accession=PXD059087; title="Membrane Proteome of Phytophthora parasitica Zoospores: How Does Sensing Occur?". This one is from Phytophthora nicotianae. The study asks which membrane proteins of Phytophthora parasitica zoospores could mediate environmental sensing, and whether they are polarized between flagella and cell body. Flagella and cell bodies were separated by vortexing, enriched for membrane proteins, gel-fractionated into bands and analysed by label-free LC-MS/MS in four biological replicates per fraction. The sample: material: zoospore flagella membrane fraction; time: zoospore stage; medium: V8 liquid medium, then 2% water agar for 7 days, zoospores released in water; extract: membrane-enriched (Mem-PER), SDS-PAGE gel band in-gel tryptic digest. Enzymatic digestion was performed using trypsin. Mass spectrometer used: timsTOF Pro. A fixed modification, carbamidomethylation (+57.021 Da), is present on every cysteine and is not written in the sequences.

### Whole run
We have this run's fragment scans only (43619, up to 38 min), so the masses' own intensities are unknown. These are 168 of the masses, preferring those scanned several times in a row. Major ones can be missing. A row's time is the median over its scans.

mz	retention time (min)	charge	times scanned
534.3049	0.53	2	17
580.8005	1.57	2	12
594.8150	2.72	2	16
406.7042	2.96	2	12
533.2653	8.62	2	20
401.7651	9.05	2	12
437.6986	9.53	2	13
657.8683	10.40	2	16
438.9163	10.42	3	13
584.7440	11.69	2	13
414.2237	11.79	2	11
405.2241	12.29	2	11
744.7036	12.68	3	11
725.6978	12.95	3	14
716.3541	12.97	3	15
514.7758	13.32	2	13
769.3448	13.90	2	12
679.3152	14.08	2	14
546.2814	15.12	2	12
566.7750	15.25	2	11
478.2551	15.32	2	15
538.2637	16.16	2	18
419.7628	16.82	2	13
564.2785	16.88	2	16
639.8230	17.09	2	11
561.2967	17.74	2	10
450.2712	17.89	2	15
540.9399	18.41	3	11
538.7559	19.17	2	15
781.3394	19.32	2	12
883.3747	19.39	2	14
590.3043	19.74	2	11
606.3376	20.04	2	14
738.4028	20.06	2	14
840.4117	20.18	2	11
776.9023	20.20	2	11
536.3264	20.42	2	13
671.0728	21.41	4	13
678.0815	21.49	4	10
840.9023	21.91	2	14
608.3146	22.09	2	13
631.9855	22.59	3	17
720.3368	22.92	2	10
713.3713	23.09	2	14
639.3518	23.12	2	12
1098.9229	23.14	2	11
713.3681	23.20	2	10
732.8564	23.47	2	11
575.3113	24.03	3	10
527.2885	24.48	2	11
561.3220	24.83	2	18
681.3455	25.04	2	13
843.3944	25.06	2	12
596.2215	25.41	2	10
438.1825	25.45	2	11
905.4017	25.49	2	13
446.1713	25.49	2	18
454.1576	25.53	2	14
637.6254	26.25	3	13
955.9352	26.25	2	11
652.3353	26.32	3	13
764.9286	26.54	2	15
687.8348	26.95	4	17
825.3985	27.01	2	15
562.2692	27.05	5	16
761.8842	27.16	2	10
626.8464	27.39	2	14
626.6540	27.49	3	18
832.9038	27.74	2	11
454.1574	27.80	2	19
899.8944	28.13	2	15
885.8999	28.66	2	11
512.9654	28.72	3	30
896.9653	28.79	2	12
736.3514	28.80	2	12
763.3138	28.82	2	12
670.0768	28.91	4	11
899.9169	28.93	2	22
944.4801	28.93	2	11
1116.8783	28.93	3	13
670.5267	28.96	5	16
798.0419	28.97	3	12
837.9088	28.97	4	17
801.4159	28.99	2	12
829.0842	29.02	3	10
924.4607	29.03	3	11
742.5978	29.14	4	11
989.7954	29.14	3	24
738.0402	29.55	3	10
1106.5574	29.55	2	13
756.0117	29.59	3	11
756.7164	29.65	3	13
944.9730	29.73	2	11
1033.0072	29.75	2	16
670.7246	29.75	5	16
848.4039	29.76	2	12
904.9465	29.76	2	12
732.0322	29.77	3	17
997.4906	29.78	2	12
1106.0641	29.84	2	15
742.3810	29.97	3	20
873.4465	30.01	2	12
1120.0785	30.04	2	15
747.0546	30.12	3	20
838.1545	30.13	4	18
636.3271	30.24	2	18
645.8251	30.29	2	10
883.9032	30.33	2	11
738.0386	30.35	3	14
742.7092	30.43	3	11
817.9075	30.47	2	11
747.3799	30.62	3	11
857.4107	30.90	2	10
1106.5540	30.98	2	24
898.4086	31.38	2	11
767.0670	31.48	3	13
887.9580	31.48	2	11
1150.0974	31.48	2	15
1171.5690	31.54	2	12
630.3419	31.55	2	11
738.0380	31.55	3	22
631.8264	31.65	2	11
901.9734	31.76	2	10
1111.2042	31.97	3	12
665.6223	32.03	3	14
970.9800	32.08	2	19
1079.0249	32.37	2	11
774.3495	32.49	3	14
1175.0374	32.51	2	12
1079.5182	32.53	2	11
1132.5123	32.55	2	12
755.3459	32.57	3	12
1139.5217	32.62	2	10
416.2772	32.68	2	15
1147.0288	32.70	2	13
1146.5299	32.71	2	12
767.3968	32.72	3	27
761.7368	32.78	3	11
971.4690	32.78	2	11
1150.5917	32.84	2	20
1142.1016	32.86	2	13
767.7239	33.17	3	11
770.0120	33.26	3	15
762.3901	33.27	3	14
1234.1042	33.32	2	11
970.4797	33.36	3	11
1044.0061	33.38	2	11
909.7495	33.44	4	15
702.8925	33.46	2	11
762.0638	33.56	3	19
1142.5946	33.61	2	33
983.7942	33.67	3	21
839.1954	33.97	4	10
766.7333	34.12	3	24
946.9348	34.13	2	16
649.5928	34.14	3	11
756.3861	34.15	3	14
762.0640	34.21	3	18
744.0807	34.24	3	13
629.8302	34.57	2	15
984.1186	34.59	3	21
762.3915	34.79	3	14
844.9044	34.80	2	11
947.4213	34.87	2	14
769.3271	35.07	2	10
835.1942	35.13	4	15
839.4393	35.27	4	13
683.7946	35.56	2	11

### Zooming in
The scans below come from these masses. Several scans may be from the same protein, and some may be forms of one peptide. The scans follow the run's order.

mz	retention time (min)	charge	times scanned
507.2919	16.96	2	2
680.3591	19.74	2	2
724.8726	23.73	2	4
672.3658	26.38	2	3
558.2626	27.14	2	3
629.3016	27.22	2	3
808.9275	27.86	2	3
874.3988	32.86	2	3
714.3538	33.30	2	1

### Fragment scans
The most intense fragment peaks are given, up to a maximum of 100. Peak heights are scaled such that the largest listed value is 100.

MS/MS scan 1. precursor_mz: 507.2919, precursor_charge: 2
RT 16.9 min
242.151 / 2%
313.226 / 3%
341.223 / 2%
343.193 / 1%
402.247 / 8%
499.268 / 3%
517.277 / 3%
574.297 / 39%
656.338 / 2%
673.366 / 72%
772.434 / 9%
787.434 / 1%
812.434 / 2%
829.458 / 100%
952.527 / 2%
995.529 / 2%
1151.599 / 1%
First choice: AIGVVGDAGVR
Confidence: 99%
Close rivals: -
Peak assignments:
402.25 y(4)
517.28 y(5)
574.30 y(6)
673.37 y(7)
772.43 y(8)
829.46 y(9)
242.15 b(3)
341.22 b(4)
499.27 y(5)-H2O
656.34 y(7)-NH3
812.43 y(9)-NH3
313.23 a(4)

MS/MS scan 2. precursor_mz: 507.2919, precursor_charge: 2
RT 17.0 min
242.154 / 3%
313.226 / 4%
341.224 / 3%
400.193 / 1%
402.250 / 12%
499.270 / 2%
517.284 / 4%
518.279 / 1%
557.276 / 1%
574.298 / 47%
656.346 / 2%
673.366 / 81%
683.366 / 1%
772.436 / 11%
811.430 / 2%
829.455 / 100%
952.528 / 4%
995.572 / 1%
The same precursor as scan 1 and at about the same time. Shared peaks include scan 1's b(3), b(4), y(4), y(5), y(6), y(7), y(8) and y(9).
First choice: AIGVVGDAGVR
Confidence: 99%
Close rivals: -
Peak assignments:
402.25 y(4)
517.28 y(5)
574.30 y(6)
673.37 y(7)
772.44 y(8)
829.46 y(9)
242.15 b(3)
341.22 b(4)
683.37 b(8)
499.27 y(5)-H2O
557.28 y(6)-NH3
656.35 y(7)-NH3
811.43 y(9)-H2O
313.23 a(4)

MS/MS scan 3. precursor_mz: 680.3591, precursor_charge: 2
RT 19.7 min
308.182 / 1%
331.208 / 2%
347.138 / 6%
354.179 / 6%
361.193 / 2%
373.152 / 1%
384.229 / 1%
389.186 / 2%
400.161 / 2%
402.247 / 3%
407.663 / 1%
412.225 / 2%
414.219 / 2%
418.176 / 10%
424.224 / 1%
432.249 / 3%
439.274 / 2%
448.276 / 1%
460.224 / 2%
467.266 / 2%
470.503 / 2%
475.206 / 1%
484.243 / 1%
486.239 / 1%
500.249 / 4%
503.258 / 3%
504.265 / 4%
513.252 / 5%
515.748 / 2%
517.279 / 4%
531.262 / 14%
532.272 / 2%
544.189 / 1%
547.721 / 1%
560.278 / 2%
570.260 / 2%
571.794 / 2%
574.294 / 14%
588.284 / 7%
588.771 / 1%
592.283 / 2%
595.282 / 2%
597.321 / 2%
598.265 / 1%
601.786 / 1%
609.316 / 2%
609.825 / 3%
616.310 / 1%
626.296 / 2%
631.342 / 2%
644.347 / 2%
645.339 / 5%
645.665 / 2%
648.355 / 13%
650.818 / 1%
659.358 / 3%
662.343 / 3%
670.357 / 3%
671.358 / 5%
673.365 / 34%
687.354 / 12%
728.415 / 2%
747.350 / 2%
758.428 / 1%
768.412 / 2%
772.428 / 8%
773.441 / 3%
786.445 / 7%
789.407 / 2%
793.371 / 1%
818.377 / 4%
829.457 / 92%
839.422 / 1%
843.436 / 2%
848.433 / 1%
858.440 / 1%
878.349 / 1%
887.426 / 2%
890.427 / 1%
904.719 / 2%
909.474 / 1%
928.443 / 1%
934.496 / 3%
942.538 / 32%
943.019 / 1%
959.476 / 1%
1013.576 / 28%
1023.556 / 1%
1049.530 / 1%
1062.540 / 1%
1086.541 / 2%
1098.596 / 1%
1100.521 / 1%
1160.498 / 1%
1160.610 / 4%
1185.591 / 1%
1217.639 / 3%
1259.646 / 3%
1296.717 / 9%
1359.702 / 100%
Against scan 1, the neutral mass is about 346.13 Da heavier. The peaks in common include that scan's y(4), y(5), y(6), y(7), y(8) and y(9). Moved by the same mass: that scan's b(3) to 588.28 (b(7) here), b(4) to 687.35 (b(8) here).
First choice: AAGM[Oxidation]AIGVVGDAGVR
Confidence: 99%
Close rivals: -
Peak assignments:
331.21 y(3)
402.25 y(4)
517.28 y(5)
574.29 y(6)
673.37 y(7)
772.43 y(8)
829.46 y(9)
942.54 y(10)
1013.58 y(11)
1160.61 y(12)
1217.64 y(13)
609.32 y(13)++
347.14 b(4)
418.18 b(5)
531.26 b(6)
588.28 b(7)
687.35 b(8)
843.44 b(10)
1086.54 b(13)
1185.59 b(14)
500.25 y(5)-NH3
571.79 y(12)-H2O++
354.18 b(5)-CH4SO
400.16 b(5)-H2O
513.25 b(6)-H2O
570.26 b(7)-H2O
768.41 b(9)-H2O
659.36 a(8)
648.36 parent-CH4SO++
671.36 parent-H2O++
1359.70 parent
389.19 int GM[Oxidation]AI

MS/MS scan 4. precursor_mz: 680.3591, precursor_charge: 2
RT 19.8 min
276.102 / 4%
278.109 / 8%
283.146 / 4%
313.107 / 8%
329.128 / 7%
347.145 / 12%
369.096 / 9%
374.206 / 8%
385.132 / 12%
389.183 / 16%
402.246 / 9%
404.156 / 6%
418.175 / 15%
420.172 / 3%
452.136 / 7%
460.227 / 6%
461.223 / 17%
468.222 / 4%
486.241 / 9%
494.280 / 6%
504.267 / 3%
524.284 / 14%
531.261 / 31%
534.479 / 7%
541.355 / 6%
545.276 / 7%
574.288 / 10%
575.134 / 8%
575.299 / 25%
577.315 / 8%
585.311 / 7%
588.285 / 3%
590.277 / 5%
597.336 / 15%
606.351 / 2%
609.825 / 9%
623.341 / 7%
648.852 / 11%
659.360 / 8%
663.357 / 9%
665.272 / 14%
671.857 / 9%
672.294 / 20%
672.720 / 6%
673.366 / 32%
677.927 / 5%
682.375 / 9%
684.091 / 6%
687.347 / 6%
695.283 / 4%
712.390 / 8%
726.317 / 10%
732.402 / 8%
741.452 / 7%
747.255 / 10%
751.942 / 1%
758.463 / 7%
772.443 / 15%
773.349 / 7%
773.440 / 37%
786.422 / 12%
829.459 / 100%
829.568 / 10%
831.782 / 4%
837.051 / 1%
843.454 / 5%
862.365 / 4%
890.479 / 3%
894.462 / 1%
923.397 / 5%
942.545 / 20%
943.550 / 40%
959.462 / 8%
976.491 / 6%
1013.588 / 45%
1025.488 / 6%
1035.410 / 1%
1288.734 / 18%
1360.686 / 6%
Same precursor as scan 3 and at about the same time. Recurring here: that scan's b(10), y(4), y(6), y(7), y(8), y(9), y(10) and y(11).
First choice: AAGM[Oxidation]AIGVVGDAGVR
Confidence: 99%
Close rivals: -
Peak assignments:
402.25 y(4)
574.29 y(6)
673.37 y(7)
772.44 y(8)
829.46 y(9)
942.55 y(10)
1013.59 y(11)
347.15 b(4)
418.18 b(5)
531.26 b(6)
588.29 b(7)
687.35 b(8)
786.42 b(9)
843.45 b(10)
329.13 b(4)-H2O
524.28 b(7)-CH4SO
659.36 a(8)
671.86 parent-NH3++
276.10 int AGM[Oxidation]

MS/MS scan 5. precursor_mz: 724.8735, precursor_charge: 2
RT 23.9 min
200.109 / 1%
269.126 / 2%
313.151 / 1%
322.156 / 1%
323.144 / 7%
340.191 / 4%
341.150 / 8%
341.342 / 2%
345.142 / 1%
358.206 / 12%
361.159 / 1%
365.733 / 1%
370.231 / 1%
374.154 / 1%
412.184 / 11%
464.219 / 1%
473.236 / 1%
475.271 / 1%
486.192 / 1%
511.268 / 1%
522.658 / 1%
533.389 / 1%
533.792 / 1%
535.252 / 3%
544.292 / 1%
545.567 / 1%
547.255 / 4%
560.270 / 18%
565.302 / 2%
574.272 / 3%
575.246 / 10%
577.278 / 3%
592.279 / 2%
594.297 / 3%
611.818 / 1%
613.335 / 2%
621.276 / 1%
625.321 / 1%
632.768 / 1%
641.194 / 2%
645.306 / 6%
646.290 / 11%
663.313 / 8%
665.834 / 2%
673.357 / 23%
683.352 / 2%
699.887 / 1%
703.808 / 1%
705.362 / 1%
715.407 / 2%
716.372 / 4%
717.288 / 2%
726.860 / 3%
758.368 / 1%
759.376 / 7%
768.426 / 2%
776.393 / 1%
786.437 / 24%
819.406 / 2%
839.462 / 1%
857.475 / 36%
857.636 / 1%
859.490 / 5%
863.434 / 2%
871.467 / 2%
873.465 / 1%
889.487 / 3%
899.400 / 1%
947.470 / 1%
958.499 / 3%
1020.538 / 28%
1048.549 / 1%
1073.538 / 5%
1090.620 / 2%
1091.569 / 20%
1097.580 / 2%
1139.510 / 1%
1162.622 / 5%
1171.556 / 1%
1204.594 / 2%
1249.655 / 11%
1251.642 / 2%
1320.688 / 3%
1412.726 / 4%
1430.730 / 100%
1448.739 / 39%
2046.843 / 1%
First choice: QASAAYAILSDPNK
Confidence: 99%
Close rivals: -
Peak assignments:
358.21 y(3)
473.24 y(4)
560.27 y(5)
673.36 y(6)
786.44 y(7)
857.48 y(8)
1020.54 y(9)
1091.57 y(10)
1162.62 y(11)
1249.66 y(12)
625.32 y(12)++
1320.69 y(13)
592.28 b(6)
663.31 b(7)
776.39 b(8)
889.49 b(9)
768.43 y(7)-H2O
839.46 y(8)-H2O
269.13 b(3)-H2O
341.15 b(4)-NH3
412.18 b(5)-NH3
574.27 b(6)-H2O
575.25 b(6)-NH3
645.31 b(7)-H2O
646.29 b(7)-NH3
759.38 b(8)-NH3
871.47 b(9)-H2O
958.50 b(10)-H2O
1073.54 b(11)-H2O
1171.56 b(12)-NH3
716.37 parent-NH3++
1448.74 parent

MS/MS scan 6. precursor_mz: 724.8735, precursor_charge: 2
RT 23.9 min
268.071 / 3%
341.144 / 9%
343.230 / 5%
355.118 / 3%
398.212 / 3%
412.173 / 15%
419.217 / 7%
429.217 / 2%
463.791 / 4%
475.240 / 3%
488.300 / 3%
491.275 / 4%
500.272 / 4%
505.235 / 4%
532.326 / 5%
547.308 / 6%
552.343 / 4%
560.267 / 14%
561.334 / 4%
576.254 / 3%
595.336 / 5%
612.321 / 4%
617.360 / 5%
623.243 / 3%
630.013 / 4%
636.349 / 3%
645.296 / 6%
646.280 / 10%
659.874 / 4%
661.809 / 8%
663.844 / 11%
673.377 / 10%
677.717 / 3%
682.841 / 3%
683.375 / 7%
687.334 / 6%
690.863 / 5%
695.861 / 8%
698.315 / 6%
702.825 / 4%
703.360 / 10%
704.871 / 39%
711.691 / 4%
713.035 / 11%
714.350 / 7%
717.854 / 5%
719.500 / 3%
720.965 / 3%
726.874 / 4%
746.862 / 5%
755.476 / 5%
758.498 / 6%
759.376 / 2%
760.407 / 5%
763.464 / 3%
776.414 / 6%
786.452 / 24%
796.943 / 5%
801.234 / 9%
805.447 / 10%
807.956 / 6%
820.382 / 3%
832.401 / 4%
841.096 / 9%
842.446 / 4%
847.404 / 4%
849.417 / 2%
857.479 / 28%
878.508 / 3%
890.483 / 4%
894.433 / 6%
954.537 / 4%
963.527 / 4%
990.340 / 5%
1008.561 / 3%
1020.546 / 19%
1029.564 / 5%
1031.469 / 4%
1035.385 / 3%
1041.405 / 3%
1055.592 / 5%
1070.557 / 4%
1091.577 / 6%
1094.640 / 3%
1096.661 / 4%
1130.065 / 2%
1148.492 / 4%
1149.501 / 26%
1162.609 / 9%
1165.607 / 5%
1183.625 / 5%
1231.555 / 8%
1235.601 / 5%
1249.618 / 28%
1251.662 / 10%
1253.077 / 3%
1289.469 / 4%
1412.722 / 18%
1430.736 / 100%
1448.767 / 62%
The same precursor as scan 5 and at about the same time. Shared peaks include that scan's y(5), y(8), y(9), y(10) and y(11).
First choice: QASAAYAILSDPNK
Confidence: 90%
Close rivals: -
Peak assignments:
560.27 y(5)
857.48 y(8)
1020.55 y(9)
1091.58 y(10)
1162.61 y(11)
1249.62 y(12)
429.22 b(5)
341.14 b(4)-NH3
645.30 b(7)-H2O
646.28 b(7)-NH3
759.38 b(8)-NH3

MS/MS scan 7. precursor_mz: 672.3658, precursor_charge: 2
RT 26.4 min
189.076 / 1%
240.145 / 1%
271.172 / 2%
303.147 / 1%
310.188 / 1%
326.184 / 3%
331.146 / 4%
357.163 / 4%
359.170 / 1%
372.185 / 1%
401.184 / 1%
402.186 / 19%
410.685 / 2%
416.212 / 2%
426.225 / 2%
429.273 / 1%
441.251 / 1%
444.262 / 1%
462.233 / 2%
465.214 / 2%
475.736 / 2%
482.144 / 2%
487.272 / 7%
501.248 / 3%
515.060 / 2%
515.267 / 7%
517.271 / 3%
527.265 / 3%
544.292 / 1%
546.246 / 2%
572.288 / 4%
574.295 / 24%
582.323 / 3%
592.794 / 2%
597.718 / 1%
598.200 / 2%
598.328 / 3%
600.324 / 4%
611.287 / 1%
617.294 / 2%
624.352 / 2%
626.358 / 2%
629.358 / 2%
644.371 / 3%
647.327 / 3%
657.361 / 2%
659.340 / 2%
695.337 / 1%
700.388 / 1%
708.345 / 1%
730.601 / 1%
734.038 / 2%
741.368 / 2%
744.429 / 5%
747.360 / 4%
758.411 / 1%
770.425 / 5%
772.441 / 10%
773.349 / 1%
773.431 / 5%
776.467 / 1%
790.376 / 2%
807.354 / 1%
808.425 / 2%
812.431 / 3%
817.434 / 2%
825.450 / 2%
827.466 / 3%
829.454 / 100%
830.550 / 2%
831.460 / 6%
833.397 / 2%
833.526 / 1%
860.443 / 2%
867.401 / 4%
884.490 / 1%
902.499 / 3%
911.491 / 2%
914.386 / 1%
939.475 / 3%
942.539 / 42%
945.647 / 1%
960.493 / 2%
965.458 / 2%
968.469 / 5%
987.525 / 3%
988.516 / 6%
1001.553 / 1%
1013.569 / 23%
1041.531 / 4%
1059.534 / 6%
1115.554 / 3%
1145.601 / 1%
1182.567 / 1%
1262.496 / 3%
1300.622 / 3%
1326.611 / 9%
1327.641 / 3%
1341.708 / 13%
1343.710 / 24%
Compared with scan 3, this peptide measures about 15.99 Da lighter. The peaks in common include that scan's y(5), y(6), y(8), y(9), y(10) and y(11). Shifted by that mass: that scan's b(4) to 331.15, b(5) to 402.19, b(6) to 515.27, b(7) to 572.29.
First choice: AAGMAIGVVGDAGVR
Confidence: 85%
Close rivals: -
Peak assignments:
517.27 y(5)
574.30 y(6)
772.44 y(8)
829.45 y(9)
942.54 y(10)
1013.57 y(11)
331.15 b(4)
402.19 b(5)
515.27 b(6)
572.29 b(7)
770.43 b(9)
812.43 y(9)-NH3
303.15 a(4)
487.27 a(6)
544.29 a(7)
1343.71 parent

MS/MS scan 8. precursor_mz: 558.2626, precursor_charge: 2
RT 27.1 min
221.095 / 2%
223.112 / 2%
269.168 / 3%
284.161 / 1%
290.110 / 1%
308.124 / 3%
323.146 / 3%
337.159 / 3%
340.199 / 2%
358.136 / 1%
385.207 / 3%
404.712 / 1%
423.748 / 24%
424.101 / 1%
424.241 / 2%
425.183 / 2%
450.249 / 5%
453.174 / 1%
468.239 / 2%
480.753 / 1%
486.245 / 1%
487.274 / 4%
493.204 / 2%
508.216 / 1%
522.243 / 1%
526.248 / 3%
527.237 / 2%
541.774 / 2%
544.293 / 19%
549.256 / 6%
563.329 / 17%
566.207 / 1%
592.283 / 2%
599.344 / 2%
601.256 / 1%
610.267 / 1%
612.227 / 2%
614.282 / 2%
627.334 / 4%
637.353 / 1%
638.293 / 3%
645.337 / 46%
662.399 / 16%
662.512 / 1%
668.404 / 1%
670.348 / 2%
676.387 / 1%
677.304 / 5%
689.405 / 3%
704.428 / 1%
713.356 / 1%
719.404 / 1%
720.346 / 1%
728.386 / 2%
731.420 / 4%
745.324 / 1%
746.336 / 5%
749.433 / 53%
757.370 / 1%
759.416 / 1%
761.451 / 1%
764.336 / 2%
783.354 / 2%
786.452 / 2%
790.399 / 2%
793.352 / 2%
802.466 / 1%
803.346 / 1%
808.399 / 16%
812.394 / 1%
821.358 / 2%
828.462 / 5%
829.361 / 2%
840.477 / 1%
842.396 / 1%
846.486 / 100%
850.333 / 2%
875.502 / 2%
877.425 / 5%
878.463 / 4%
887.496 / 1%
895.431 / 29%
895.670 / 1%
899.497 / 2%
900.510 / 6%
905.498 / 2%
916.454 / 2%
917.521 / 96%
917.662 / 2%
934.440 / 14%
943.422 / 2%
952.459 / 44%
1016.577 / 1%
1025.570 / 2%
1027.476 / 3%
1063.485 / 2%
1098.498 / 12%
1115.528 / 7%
First choice: YGSYTGFAHL
Confidence: 99%
Close rivals: -
Peak assignments:
340.20 y(3)
487.27 y(4)
544.29 y(5)
645.34 y(6)
808.40 y(7)
895.43 y(8)
952.46 y(9)
221.10 b(2)
308.12 b(3)
627.33 y(6)-H2O
790.40 y(7)-H2O
877.43 y(8)-H2O
934.44 y(9)-H2O
290.11 b(3)-H2O
453.17 b(4)-H2O
829.36 b(8)-H2O
549.26 parent-H2O++

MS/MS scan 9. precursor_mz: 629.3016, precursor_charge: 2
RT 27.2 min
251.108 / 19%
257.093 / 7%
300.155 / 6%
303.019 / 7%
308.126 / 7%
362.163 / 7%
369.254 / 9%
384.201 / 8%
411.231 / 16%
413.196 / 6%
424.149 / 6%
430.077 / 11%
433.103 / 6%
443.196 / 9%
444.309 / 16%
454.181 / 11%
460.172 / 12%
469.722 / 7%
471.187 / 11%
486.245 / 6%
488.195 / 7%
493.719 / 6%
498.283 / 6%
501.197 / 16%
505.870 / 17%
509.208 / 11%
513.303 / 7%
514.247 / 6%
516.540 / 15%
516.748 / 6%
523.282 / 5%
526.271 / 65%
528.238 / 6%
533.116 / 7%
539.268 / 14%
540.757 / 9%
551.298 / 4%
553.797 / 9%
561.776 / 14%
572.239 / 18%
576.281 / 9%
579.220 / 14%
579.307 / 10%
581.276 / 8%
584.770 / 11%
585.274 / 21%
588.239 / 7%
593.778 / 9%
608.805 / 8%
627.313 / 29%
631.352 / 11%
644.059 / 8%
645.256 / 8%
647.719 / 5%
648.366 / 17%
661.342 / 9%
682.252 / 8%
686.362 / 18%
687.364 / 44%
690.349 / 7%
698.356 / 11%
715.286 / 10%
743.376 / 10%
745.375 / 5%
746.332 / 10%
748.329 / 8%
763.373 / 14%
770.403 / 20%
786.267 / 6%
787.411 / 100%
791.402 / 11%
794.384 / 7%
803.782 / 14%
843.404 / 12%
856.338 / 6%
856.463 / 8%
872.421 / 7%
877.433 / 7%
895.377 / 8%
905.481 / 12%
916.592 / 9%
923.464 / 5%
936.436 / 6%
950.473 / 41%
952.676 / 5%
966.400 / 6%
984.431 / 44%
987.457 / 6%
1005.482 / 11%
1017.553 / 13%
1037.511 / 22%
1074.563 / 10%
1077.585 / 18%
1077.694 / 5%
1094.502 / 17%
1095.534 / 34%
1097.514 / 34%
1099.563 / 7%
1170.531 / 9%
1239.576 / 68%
Against scan 8, the neutral mass is about 142.08 Da heavier. Recurring here: scan 8's b(3). Shifted by that mass: that scan's y(5) to 686.36 (y(7) here), y(6) to 787.41 (y(8) here), y(7) to 950.47 (y(9) here), y(8) to 1037.51 (y(10) here).
First choice: YGSYTGFAHLAA
Confidence: 99%
Close rivals: -
Peak assignments:
411.23 y(4)
686.36 y(7)
787.41 y(8)
950.47 y(9)
1037.51 y(10)
308.13 b(3)
471.19 b(4)
572.24 b(5)
984.43 b(9)
1097.51 b(10)
584.77 b(11)++
966.40 b(9)-H2O
443.20 a(4)
413.20 int GFAH

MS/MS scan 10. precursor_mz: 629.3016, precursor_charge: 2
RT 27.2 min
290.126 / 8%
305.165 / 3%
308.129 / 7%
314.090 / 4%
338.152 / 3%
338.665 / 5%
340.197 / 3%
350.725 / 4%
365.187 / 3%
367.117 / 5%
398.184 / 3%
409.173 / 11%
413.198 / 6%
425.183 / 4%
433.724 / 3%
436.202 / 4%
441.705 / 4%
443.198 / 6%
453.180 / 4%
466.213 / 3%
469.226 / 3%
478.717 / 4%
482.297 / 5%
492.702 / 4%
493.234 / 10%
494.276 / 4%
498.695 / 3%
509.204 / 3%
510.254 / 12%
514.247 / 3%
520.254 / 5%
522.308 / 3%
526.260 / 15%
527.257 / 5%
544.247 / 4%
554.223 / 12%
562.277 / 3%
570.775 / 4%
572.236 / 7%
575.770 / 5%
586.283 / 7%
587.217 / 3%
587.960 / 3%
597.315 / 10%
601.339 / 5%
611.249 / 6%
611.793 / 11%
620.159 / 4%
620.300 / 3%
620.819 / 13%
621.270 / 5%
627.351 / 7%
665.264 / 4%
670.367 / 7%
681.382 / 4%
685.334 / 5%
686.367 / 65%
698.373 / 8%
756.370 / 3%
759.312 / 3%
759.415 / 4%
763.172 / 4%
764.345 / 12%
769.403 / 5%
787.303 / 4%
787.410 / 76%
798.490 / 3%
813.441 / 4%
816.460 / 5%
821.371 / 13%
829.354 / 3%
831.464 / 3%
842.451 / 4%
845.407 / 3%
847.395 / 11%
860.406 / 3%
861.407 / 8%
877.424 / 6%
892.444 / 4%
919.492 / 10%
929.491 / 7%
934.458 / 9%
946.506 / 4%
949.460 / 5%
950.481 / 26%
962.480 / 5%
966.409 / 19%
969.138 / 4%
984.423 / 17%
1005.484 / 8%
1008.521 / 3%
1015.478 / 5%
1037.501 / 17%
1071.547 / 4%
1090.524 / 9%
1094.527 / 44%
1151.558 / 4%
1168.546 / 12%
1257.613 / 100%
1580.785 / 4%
The same precursor as scan 9 and at about the same time. Recurring here: scan 9's b(3), b(5), b(9), y(7), y(8), y(9) and y(10).
First choice: YGSYTGFAHLAA
Confidence: 99%
Close rivals: -
Peak assignments:
686.37 y(7)
787.41 y(8)
950.48 y(9)
1037.50 y(10)
1094.53 y(11)
308.13 b(3)
572.24 b(5)
984.42 b(9)
1168.55 b(11)
769.40 y(8)-H2O
510.25 y(10)-H2O++
453.18 b(4)-H2O
554.22 b(5)-H2O
611.25 b(6)-H2O
829.35 b(8)-H2O
966.41 b(9)-H2O
575.77 b(11)-H2O++
620.30 parent-H2O++
409.17 int GSYT

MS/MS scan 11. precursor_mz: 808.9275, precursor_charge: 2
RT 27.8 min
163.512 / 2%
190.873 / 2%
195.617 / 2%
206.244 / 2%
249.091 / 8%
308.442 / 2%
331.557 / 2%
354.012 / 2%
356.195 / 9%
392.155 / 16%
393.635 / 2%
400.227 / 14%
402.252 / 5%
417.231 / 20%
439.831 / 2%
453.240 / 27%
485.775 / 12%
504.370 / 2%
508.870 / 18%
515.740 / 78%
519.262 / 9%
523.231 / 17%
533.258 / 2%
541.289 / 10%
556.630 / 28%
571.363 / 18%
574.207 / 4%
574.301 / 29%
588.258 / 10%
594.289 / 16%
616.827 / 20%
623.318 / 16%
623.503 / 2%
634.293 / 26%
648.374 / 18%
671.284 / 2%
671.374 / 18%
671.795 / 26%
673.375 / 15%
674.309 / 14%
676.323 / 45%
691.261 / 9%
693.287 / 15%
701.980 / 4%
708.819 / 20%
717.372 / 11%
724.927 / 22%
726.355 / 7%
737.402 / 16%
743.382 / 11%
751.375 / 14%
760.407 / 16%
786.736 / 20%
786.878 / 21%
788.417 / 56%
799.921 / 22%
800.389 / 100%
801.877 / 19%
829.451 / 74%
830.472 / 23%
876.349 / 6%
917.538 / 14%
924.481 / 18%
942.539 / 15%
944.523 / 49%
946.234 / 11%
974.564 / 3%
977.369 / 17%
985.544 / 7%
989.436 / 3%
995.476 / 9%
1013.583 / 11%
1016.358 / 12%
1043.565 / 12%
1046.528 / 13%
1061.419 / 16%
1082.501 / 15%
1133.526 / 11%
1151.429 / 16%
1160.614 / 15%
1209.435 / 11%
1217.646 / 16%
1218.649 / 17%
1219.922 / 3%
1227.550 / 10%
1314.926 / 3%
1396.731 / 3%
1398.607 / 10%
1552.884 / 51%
Relative to scan 3, the neutral mass is about 257.14 Da heavier. Shared peaks include scan 3's y(4), y(6), y(7), y(9), y(10), y(11), y(12) and y(13). Shifted by that mass: scan 3's b(6) to 788.42 (b(9) here).
First choice: SGLAAGM[Oxidation]AIGVVGDAGVR
Confidence: 80%
Close rivals: -
Peak assignments:
402.25 y(4)
574.30 y(6)
673.38 y(7)
829.45 y(9)
942.54 y(10)
1013.58 y(11)
1160.61 y(12)
1217.65 y(13)
400.23 b(5)
788.42 b(9)
1043.57 b(12)
760.41 a(9)
799.92 parent-H2O++
1218.65 y(13) isotope

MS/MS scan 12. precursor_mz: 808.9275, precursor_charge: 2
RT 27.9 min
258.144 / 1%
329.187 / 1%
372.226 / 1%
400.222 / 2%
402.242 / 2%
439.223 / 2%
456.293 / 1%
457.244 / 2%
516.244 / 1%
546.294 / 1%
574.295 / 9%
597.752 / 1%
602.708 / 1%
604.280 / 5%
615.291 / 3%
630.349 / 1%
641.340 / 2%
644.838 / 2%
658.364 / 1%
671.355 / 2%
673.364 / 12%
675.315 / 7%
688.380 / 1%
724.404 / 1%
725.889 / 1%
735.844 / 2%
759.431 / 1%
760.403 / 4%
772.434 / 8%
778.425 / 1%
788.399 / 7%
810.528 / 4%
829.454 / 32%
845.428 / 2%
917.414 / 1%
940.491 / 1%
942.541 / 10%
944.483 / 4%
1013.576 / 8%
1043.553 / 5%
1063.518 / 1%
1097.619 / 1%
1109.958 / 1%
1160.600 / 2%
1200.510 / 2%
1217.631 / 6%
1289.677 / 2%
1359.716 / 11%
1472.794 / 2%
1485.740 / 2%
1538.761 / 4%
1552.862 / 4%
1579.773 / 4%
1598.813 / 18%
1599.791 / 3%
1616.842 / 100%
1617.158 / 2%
Relative to scan 3, the neutral mass is about 257.14 Da heavier. Recurring here: that scan's y(6), y(7), y(8), y(9), y(10), y(11), y(12) and y(13). Shifted by that mass: that scan's b(4) to 604.28 (b(7) here), b(5) to 675.32 (b(8) here), b(6) to 788.40 (b(9) here), b(7) to 845.43 (b(10) here), b(8) to 944.48 (b(11) here).
First choice: SGLAAGM[Oxidation]AIGVVGDAGVR
Confidence: 99%
Close rivals: -
Peak assignments:
402.24 y(4)
574.30 y(6)
673.36 y(7)
772.43 y(8)
829.45 y(9)
942.54 y(10)
1013.58 y(11)
1160.60 y(12)
1217.63 y(13)
644.84 y(14)++
1359.72 y(15)
1472.79 y(16)
258.14 b(3)
329.19 b(4)
400.22 b(5)
457.24 b(6)
604.28 b(7)
675.32 b(8)
788.40 b(9)
845.43 b(10)
944.48 b(11)
1043.55 b(12)
671.36 y(15)-H2O++
439.22 b(6)-H2O
724.40 b(9)-CH4SO
372.23 a(5)
760.40 a(9)
1616.84 parent

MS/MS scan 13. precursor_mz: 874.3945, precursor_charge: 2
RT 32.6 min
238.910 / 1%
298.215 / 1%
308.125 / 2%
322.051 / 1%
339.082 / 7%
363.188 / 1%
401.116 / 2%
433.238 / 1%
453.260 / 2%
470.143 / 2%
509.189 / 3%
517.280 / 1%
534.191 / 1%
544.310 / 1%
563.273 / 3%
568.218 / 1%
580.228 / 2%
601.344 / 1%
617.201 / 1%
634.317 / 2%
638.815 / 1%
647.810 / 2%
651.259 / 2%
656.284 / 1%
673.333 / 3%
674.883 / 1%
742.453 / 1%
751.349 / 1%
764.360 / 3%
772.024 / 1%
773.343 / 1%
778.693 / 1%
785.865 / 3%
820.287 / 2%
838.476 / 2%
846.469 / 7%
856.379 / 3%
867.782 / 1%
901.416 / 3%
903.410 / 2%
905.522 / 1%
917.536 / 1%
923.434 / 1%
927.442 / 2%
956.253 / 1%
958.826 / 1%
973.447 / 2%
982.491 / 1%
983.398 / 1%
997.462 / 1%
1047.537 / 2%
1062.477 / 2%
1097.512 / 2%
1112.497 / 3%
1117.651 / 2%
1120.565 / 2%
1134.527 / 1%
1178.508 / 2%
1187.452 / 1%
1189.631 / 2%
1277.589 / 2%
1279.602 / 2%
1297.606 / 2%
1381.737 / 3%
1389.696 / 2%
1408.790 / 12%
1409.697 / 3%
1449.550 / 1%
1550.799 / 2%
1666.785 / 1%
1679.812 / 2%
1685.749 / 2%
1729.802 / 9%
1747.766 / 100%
Against scan 9, this peptide measures about 490.19 Da heavier. The peaks in common include that scan's b(3) and b(10). Shifted by that mass: scan 9's y(4) to 901.42 (y(8) here), y(8) to 1277.59 (y(12) here).
First choice: YGSYTGFAHLAAGLCC
Confidence: 75%
Close rivals: -
Peak assignments:
339.08 y(2)
509.19 y(4)
580.23 y(5)
651.26 y(6)
764.36 y(7)
901.42 y(8)
1277.59 y(12)
308.13 b(3)
1097.51 b(10)
1409.70 b(14)
1747.77 parent

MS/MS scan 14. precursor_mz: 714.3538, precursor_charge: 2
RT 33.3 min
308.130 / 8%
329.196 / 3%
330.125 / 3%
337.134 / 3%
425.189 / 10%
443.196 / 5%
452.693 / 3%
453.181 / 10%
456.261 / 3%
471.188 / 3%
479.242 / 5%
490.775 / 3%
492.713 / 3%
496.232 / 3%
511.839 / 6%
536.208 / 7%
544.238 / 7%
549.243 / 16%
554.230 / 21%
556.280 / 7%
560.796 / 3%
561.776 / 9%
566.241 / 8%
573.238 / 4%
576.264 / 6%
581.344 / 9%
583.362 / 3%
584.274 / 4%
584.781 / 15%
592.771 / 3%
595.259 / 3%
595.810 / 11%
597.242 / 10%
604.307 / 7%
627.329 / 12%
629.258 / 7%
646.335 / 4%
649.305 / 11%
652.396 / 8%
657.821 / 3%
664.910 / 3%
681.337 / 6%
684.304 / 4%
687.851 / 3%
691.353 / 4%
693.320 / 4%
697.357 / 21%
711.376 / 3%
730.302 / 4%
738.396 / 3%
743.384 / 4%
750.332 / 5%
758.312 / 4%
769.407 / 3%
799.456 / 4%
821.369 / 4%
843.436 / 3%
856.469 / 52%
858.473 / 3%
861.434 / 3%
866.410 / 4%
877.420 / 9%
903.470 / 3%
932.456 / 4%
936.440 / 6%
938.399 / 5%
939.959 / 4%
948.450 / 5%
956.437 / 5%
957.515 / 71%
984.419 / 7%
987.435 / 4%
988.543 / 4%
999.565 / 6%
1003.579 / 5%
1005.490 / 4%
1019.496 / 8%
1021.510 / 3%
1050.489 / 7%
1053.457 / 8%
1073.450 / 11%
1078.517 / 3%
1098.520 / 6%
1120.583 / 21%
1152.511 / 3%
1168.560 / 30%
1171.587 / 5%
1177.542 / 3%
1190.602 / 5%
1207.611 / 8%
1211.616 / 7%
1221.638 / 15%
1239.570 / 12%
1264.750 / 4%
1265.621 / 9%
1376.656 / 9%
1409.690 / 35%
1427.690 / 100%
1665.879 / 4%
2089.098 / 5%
Against scan 9, this peptide measures about 170.10 Da heavier. Recurring here: scan 9's b(3), b(4), b(9) and b(11)++. Moved by the same mass: scan 9's y(4) to 581.34 (y(6) here), y(7) to 856.47 (y(9) here), y(8) to 957.52 (y(10) here), y(9) to 1120.58 (y(11) here), y(10) to 1207.61 (y(12) here).
First choice: YGSYTGFAHLAAGL
Confidence: 99%
Close rivals: -
Peak assignments:
581.34 y(6)
799.46 y(8)
856.47 y(9)
957.52 y(10)
1120.58 y(11)
560.80 y(11)++
1207.61 y(12)
604.31 y(12)++
308.13 b(3)
471.19 b(4)
629.26 b(6)
984.42 b(9)
492.71 b(9)++
1168.56 b(11)
584.78 b(11)++
1239.57 b(12)
453.18 b(4)-H2O
554.23 b(5)-H2O
758.31 b(7)-H2O
443.20 a(4)
1427.69 parent

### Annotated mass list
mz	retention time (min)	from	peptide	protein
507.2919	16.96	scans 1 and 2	AIGVVGDAGVR	V-type proton ATPase proteolipid subunit (W2LAN8)
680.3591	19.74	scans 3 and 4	AAGM[Oxidation]AIGVVGDAGVR	V-type proton ATPase proteolipid subunit (W2LAN8)
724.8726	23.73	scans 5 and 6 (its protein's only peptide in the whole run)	QASAAYAILSDPNK	Chaperone protein dnaJ 16 (W2FRW7) (rests on one peptide)
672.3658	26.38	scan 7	AAGMAIGVVGDAGVR	V-type proton ATPase proteolipid subunit (W2LAN8)
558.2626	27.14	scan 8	YGSYTGFAHL	V-type proton ATPase proteolipid subunit (W2LAN8)
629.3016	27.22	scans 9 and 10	YGSYTGFAHLAA	V-type proton ATPase proteolipid subunit (W2LAN8)
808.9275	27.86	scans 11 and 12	SGLAAGM[Oxidation]AIGVVGDAGVR	V-type proton ATPase proteolipid subunit (W2LAN8)
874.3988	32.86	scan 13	YGSYTGFAHLAAGLCC (uncertain)	V-type proton ATPase proteolipid subunit (W2LAN8), if the peptide is right
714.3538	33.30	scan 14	YGSYTGFAHLAAGL	V-type proton ATPase proteolipid subunit (W2LAN8)

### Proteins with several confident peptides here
- Scans 1, 2, 3, 4, 7, 8, 9, 10, 12 and 14: 6 peptides of V-type proton ATPase proteolipid subunit (AM587_10011802, W2LAN8). These scans cover residues 93-106 and 111-128 of its 171 residues. Scans 11 and 13 may belong here too.